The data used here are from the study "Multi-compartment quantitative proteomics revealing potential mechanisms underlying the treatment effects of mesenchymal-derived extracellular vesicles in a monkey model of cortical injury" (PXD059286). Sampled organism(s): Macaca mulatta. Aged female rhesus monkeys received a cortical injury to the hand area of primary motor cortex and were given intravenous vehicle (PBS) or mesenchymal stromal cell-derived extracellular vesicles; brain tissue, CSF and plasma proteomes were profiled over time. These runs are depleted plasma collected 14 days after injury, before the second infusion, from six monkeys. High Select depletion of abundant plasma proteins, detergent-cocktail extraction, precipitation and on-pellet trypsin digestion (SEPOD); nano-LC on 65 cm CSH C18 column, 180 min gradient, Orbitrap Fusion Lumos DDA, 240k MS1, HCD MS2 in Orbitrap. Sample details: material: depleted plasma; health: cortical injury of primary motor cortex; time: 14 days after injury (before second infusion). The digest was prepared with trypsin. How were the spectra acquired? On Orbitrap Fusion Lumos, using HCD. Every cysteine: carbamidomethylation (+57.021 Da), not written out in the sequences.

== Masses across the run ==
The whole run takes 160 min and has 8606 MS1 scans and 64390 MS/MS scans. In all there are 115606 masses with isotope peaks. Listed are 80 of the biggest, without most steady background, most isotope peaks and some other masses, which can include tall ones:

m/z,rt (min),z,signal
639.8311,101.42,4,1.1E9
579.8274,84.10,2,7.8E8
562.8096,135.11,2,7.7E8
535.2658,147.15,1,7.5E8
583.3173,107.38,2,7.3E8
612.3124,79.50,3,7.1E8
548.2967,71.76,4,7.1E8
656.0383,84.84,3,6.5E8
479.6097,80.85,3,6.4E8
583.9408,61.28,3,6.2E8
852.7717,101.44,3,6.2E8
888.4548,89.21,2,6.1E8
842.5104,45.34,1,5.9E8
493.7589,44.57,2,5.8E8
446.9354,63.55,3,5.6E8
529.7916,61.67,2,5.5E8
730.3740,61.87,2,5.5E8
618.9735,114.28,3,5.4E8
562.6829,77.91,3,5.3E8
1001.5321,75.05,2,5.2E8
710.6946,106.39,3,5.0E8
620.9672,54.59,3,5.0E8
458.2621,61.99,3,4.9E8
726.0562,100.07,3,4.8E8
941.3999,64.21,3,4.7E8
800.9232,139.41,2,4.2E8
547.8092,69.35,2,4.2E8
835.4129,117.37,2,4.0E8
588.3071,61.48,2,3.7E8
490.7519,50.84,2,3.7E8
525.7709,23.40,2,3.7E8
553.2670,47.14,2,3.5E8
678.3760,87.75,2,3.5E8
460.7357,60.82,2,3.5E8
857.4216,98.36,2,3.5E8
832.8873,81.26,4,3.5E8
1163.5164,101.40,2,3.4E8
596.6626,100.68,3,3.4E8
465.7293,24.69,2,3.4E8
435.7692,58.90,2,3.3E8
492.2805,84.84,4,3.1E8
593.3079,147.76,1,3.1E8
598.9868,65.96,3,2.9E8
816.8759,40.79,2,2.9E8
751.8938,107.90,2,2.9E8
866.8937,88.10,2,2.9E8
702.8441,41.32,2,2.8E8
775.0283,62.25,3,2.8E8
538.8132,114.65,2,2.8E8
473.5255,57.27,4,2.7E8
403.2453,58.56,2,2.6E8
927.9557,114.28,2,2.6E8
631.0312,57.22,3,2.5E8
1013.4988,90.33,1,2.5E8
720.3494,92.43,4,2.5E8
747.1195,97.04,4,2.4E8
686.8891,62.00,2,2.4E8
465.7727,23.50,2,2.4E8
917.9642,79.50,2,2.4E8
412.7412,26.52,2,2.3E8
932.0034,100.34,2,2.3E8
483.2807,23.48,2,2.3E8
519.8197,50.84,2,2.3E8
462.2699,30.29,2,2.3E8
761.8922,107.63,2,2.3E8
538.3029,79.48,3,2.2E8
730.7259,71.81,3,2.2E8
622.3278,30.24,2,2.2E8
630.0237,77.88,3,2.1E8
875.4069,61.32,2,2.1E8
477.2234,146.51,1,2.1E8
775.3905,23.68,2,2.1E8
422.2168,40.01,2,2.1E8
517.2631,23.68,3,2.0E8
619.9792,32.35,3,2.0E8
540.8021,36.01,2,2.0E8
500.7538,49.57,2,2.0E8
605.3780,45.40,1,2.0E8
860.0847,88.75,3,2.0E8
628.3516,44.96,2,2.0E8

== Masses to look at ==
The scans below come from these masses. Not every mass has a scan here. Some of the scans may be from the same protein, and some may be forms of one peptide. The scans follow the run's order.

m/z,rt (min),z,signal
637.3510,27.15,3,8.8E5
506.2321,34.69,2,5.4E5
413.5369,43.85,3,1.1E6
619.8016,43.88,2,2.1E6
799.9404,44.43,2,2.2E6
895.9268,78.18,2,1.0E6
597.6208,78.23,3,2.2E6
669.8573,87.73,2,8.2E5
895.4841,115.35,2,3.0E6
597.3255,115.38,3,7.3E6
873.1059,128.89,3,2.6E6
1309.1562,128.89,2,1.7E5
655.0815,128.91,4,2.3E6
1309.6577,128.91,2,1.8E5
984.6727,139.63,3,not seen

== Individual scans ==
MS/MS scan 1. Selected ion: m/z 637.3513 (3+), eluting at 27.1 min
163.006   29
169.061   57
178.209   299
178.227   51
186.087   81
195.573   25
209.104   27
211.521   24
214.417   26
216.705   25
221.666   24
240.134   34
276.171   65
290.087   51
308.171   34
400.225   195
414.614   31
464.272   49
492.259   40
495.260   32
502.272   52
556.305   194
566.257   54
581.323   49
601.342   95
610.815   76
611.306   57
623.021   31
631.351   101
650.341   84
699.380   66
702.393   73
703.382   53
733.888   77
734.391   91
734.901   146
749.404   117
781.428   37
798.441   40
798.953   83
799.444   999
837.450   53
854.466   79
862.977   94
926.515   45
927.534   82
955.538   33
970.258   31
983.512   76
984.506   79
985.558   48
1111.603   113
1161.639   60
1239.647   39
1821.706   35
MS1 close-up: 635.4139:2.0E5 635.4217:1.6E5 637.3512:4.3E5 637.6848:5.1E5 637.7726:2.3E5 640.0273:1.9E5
Ion assignments:
  502.27 y4+
  601.34 y5+ +V
  702.39 y6+ +T
  799.44 y7+ +P
  400.23 y7++
  927.53 y8+ +K
  464.27 y8++
  1161.64 y10+ +SF
  581.32 y10++
  699.38 y12++ +HV
  734.90 y13++ +A
  798.95 y14++ +K
  862.98 y15++ +Q
  186.09 b2+ +GQ
  650.34 b6+
  749.40 b7+ +V
  983.51 b9+ +SF
  492.26 b9++
  1111.60 b10+ +K
  556.31 b10++
  781.43 y7-H2O+
  854.47 y15-NH3++
  169.06 b2-NH3+
  495.26 b5-H2O+
  631.35 precursor-H2O+++
  209.10 int(AH)
  276.17 int(FK)
  308.17 int(AHV)
  984.51 b9+ iso1
Top candidate: GQQKAHVSFKPTVAQQR
Confidence in the match: 99%
Protein: Inter-alpha-trypsin inhibitor heavy chain 2 (EGK_19441, G7N1J8)

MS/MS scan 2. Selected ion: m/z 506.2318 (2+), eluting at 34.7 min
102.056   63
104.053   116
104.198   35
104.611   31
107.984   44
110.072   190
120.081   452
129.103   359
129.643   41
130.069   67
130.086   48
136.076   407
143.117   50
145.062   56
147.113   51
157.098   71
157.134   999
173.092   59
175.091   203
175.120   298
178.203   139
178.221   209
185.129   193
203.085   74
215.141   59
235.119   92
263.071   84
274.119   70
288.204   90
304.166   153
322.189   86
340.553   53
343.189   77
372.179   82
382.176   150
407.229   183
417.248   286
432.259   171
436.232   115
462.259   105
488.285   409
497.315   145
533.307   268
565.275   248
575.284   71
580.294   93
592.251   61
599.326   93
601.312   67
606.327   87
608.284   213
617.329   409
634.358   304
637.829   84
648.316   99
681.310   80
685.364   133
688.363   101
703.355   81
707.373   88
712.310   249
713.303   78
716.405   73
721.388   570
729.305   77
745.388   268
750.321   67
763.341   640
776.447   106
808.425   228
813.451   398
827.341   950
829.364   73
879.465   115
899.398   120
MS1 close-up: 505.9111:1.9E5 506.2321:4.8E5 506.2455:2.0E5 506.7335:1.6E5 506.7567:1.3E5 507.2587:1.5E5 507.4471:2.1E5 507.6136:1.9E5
Ion assignments:
  175.12 y1+ +R
  322.19 y2+ +F
  436.23 y3+ +N
  565.28 y4+ +E
  712.31 y5+ +M[+15.9949]
  827.34 y6+ +D
  185.13 b2+ +AL
  648.32 y5-CH4SO+
  763.34 y6-CH4SO+
  157.13 a2+
  102.06 imm E
  104.05 imm M
  120.08 imm F
Top candidate: ALDM[+15.9949]ENFR
Confidence in the match: 99%
Protein: Inter-alpha-trypsin inhibitor heavy chain 2 (EGK_19441, G7N1J8)

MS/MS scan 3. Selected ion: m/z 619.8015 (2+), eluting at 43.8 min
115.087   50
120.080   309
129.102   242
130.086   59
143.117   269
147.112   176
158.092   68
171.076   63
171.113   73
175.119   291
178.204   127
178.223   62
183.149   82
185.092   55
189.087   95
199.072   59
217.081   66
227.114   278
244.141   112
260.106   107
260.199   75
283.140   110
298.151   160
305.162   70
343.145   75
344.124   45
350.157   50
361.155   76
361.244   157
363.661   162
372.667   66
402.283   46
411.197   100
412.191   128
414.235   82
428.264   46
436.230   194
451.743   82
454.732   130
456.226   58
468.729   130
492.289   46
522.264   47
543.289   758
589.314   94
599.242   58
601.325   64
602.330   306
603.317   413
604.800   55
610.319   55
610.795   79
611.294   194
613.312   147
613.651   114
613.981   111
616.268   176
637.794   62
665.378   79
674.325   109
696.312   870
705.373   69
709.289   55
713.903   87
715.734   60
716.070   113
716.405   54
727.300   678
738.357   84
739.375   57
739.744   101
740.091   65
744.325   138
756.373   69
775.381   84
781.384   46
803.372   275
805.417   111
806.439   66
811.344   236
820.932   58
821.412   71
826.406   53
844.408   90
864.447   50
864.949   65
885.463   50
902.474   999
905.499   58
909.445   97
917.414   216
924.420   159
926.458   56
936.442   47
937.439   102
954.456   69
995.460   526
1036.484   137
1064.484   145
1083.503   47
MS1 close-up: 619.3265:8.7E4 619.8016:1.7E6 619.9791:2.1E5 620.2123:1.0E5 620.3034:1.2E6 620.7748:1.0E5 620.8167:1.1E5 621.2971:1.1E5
Ion assignments:
  175.12 y1+ +R
  436.23 y3+ +NF
  696.31 y5+ +ME
  811.34 y6+ +D
  924.42 y7+ +L
  995.46 y8+ +A
  244.14 b2+ +SR
  428.26 b4+ +AL
  543.29 b5+ +D
  674.33 b6+ +M
  803.37 b7+ +E
  917.41 b8+ +N
  1064.48 b9+ +F
  158.09 y1-NH3+
  305.16 y2-NH3+
  227.11 b2-NH3+
  298.15 b3-NH3+
  775.38 a7+
  1036.48 a9+
  610.80 precursor-H2O++
  611.29 precursor-NH3++
  120.08 imm F
Top candidate: SRALDMENFR
Confidence in the match: 99%
Protein: Inter-alpha-trypsin inhibitor heavy chain 2 (EGK_19441, G7N1J8)

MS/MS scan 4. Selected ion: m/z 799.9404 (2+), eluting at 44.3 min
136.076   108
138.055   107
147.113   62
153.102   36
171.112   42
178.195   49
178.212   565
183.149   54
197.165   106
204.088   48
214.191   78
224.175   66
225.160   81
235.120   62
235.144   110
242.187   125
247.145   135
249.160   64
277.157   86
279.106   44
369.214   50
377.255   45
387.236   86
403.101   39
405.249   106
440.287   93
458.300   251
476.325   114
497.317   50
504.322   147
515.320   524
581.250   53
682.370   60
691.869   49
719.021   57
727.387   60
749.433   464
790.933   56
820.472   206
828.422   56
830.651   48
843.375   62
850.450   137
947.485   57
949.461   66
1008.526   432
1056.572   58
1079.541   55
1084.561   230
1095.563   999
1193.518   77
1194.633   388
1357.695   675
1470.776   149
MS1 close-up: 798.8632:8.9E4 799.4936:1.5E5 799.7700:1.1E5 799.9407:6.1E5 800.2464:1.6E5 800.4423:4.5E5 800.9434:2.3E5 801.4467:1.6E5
Ion assignments: none
Top candidate: none found

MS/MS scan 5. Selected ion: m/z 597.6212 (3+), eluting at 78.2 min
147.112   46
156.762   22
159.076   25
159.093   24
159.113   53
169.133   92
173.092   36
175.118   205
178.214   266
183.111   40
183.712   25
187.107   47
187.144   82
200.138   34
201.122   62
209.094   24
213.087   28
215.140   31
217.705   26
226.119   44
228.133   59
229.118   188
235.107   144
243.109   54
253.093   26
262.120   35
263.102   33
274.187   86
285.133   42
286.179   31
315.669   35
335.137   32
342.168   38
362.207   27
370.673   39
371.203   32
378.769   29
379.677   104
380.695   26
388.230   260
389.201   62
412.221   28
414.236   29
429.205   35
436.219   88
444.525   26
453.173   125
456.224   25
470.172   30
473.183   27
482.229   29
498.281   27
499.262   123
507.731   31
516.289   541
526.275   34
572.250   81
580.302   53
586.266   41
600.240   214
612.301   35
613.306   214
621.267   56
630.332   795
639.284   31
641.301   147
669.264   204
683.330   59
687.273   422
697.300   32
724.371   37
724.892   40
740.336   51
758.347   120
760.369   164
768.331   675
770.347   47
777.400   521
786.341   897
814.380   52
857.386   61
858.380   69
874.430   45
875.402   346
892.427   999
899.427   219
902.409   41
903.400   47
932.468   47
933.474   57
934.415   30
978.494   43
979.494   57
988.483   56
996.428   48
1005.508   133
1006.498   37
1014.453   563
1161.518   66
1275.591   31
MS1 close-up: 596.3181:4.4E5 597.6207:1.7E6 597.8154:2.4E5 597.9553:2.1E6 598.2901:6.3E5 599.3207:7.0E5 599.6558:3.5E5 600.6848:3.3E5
Ion assignments:
  175.12 y1+ +R
  274.19 y2+ +V
  388.23 y3+ +N
  516.29 y4+ +Q
  630.33 y5+ +N
  315.67 y5++
  777.40 y6+ +F
  389.20 y6++
  892.43 y7+ +D
  1005.51 y8+ +I
  453.17 b4+
  600.24 b5+ +F
  687.27 b6+ +S
  786.34 b7+ +V
  899.43 b8+ +I
  1014.45 b9+ +D
  507.73 b9++
  1161.52 b10+ +F
  371.20 y3-NH3+
  498.28 y4-H2O+
  499.26 y4-NH3+
  613.31 y5-NH3+
  760.37 y6-NH3+
  875.40 y7-NH3+
  988.48 y8-NH3+
  669.26 b6-H2O+
  335.14 b6-H2O++
  768.33 b7-H2O+
  173.09 a2+
  572.25 a5+
  758.35 a7+
  159.11 int(SV-CO)
  187.11 int(SV)
  201.12 int(ID-CO)
  229.12 int(ID)
  235.11 int(FS)
  243.11 int(NQ)
  253.09 int(DH)
  262.12 int(FN)
  263.10 int(DF)
  285.13 int(HF)
Top candidate: AEDHFSVIDFNQNVR
Confidence in the match: 99%
Protein: Inter-alpha-trypsin inhibitor heavy chain 2 (EGK_19441, G7N1J8)

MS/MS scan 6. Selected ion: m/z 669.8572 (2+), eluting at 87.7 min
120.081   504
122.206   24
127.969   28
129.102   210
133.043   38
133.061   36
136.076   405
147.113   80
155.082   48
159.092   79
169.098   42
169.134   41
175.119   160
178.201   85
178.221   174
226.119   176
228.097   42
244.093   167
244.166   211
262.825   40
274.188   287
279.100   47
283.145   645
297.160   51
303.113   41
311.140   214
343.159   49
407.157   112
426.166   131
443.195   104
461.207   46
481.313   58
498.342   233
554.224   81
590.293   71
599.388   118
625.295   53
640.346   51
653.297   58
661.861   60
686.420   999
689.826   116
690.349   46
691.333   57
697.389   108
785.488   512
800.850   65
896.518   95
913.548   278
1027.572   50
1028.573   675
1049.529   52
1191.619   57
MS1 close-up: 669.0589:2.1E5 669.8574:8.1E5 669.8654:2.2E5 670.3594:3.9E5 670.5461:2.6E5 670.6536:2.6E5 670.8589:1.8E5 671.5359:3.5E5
Ion assignments:
  175.12 y1+ +R
  498.34 y4+ +PLL
  599.39 y5+ +T
  686.42 y6+ +S
  785.49 y7+ +V
  913.55 y8+ +Q
  1028.57 y9+ +N[+0.9840]
  311.14 b2+ +FY
  426.17 b3+ +N[+0.9840]
  554.22 b4+ +Q
  653.30 b5+ +V
  481.31 y4-NH3+
  896.52 y8-NH3+
  283.15 a2+
  625.30 a5+
  244.09 int(N[+0.9840]Q)
  279.10 int(YN[+0.9840])
  343.16 int(N[+0.9840]QV)
  407.16 int(YN[+0.9840]Q)
  120.08 imm F
  136.08 imm Y
Top candidate: FYN[+0.9840]QVSTPLLR
Confidence in the match: 99%
Protein: Inter-alpha-trypsin inhibitor heavy chain 2 (EGK_19441, G7N1J8)

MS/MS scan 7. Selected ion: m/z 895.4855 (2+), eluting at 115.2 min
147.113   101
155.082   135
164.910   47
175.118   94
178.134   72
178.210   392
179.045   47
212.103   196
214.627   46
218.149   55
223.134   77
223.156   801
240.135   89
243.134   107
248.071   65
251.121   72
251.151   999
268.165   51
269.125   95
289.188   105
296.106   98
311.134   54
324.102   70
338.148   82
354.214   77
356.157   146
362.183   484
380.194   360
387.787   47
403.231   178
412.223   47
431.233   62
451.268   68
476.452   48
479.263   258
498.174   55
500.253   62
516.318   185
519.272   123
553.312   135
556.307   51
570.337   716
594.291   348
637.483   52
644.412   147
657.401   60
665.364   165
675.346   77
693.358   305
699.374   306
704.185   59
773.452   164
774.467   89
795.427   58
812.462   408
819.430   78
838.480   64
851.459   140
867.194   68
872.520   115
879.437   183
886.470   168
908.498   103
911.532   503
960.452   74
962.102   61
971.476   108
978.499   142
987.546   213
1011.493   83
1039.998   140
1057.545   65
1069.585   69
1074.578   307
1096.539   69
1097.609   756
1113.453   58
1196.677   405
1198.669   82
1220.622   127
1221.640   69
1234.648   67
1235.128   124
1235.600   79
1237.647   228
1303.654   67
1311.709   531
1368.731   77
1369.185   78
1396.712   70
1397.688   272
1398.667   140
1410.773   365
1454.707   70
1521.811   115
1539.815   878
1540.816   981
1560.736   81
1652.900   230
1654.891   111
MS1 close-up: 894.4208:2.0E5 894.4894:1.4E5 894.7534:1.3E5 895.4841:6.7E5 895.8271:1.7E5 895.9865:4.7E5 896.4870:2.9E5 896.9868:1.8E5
Ion assignments:
  175.12 y1+ +R
  570.34 y5+
  699.37 y6+ +E
  812.46 y7+ +I
  911.53 y8+ +V
  1097.61 y9+ +W
  1196.68 y10+ +V
  1311.71 y11+ +D
  1410.77 y12+ +V
  1539.82 y13+ +E
  1652.90 y14+ +L
  251.15 b2+ +HL
  380.19 b3+ +E
  479.26 b4+ +V
  594.29 b5+ +D
  693.36 b6+ +V
  879.44 b7+ +W
  978.50 b8+ +V
  1220.62 b10+ +IE
  553.31 y5-NH3+
  795.43 y7-NH3+
  1521.81 y13-H2O+
  362.18 b3-H2O+
  675.35 b6-H2O+
  223.16 a2+
  451.27 a4+
  665.36 a6+
  886.47 precursor-H2O++
  243.13 int(LE)
  500.25 int(VDVW)
  1540.82 y13+ iso1
Top candidate: HLEVDVWVIEPQGIR
Confidence in the match: 99%
Protein: Inter-alpha-trypsin inhibitor heavy chain 2 (EGK_19441, G7N1J8)

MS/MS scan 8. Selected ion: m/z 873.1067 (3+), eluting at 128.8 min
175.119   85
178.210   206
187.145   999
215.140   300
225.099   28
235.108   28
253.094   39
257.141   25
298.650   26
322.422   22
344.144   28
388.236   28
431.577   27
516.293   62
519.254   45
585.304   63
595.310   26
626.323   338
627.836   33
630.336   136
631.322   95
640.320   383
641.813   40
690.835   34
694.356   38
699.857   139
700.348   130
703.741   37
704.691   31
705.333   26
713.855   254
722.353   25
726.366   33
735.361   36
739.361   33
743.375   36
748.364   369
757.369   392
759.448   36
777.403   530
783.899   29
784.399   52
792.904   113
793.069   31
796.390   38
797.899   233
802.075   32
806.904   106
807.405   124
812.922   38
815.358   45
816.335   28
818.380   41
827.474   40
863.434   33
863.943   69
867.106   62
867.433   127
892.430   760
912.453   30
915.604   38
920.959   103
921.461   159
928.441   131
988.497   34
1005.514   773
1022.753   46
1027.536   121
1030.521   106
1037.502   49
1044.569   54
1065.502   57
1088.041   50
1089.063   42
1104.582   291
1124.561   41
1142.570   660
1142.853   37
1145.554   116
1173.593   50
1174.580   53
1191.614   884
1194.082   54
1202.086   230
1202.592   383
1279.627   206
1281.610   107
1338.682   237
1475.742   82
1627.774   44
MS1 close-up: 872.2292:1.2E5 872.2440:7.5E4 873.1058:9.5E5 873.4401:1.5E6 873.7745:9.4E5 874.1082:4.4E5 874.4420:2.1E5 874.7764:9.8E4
Compared with scan 5, the neutral mass is about 826.46 Da heavier. Recurring here: that scan's y1+, y4+, y5+, y6+, y7+ and y8+. Shifted by that mass, divided by the ion's charge: scan 5's b4+ to 1279.63 (b11+ here), b9++ to 920.96 (b16++ here).
Ion assignments:
  175.12 y1+ +R
  516.29 y4+ +QNV
  630.34 y5+ +N
  777.40 y6+ +F
  892.43 y7+ +D
  1005.51 y8+ +I
  1104.58 y9+ +V
  1191.61 y10+ +S
  1338.68 y11+ +F
  1475.74 y12+ +H
  1030.52 y17++
  1088.04 y18++ +D
  1145.55 y19++ +D
  1202.09 y20++ +L
  215.14 b2+ +TI
  1027.54 b9+
  1142.57 b10+ +D
  1279.63 b11+ +H
  640.32 b11++
  713.86 b12++ +F
  757.37 b13++ +S
  806.90 b14++ +V
  920.96 b16++ +ID
  1173.59 y10-H2O+
  1174.58 y10-NH3+
  1124.56 b10-H2O+
  705.33 b12-NH3++
  748.36 b13-H2O++
  797.90 b14-H2O++
  912.45 b16-NH3++
  187.15 a2+
  867.11 precursor-H2O+++
  867.43 precursor-NH3+++
  225.10 int(DH-CO)
  235.11 int(FS)
  253.09 int(DH)
  344.14 int(LDD)
  807.41 b14++ iso1
  921.46 b16++ iso1
  1202.59 y20++ iso1
Top candidate: TILDDLRAEDHFSVIDFNQNVR
Confidence in the match: 99%
Protein: Inter-alpha-trypsin inhibitor heavy chain 2 (EGK_19441, G7N1J8)

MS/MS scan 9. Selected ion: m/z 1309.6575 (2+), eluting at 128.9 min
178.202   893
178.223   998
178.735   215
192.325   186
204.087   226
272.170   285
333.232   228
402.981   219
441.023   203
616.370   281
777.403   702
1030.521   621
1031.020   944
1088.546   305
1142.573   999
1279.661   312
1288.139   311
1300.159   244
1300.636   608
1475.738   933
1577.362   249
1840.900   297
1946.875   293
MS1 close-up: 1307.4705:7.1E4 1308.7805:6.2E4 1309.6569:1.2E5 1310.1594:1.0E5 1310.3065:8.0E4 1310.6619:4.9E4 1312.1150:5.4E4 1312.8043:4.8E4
Ion assignments:
  777.40 y6+
  1475.74 y12+
  1030.52 y17++
  1142.57 b10+
  1840.90 b16+
  1300.16 precursor-H2O++
  1300.64 precursor-NH3++
  1031.02 y17++ iso1
Top candidate: TILDDLRAEDHFSVIDFNQNVR as its M+1 isotope
Confidence in the match: 60%
Protein: Inter-alpha-trypsin inhibitor heavy chain 2 (EGK_19441, G7N1J8), if the peptide is right

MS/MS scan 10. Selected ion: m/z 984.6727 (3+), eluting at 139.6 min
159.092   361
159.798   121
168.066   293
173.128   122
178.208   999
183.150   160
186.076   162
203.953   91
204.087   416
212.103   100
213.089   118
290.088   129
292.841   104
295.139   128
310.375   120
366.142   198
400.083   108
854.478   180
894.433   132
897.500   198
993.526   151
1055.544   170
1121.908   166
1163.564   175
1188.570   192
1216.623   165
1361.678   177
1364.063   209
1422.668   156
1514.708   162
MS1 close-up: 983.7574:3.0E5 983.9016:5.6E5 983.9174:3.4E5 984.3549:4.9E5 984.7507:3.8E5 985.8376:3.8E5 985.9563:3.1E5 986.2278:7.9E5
Ion assignments: none
Top candidate: no reliable match

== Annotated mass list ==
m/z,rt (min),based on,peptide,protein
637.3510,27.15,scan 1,GQQKAHVSFKPTVAQQR,Inter-alpha-trypsin inhibitor heavy chain 2 (G7N1J8)
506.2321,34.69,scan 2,ALDM[+15.9949]ENFR,Inter-alpha-trypsin inhibitor heavy chain 2 (G7N1J8)
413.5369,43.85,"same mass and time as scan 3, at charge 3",SRALDMENFR,Inter-alpha-trypsin inhibitor heavy chain 2 (G7N1J8)
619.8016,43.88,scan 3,SRALDMENFR,Inter-alpha-trypsin inhibitor heavy chain 2 (G7N1J8)
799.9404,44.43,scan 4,unknown,-
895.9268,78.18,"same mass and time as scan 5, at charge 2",AEDHFSVIDFNQNVR,Inter-alpha-trypsin inhibitor heavy chain 2 (G7N1J8)
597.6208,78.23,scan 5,AEDHFSVIDFNQNVR,Inter-alpha-trypsin inhibitor heavy chain 2 (G7N1J8)
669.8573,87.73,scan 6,FYN[+0.9840]QVSTPLLR,Inter-alpha-trypsin inhibitor heavy chain 2 (G7N1J8)
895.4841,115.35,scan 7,HLEVDVWVIEPQGIR,Inter-alpha-trypsin inhibitor heavy chain 2 (G7N1J8)
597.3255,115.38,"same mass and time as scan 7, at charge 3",HLEVDVWVIEPQGIR,Inter-alpha-trypsin inhibitor heavy chain 2 (G7N1J8)
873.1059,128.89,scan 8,TILDDLRAEDHFSVIDFNQNVR,Inter-alpha-trypsin inhibitor heavy chain 2 (G7N1J8)
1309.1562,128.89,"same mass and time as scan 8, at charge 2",TILDDLRAEDHFSVIDFNQNVR,Inter-alpha-trypsin inhibitor heavy chain 2 (G7N1J8)
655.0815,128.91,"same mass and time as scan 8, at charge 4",TILDDLRAEDHFSVIDFNQNVR,Inter-alpha-trypsin inhibitor heavy chain 2 (G7N1J8)
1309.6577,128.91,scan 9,TILDDLRAEDHFSVIDFNQNVR as its M+1 isotope (uncertain),"Inter-alpha-trypsin inhibitor heavy chain 2 (G7N1J8), if the peptide is right"
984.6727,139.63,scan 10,unknown,-

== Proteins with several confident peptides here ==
- Scans 1, 2, 3, 5, 6, 7 and 8: 7 peptides of Inter-alpha-trypsin inhibitor heavy chain 2 (EGK_19441, G7N1J8). These scans cover residues 157-166, 208-222, 243-259, 335-356 and 491-501 of its 947 residues. Scan 9 may belong here too.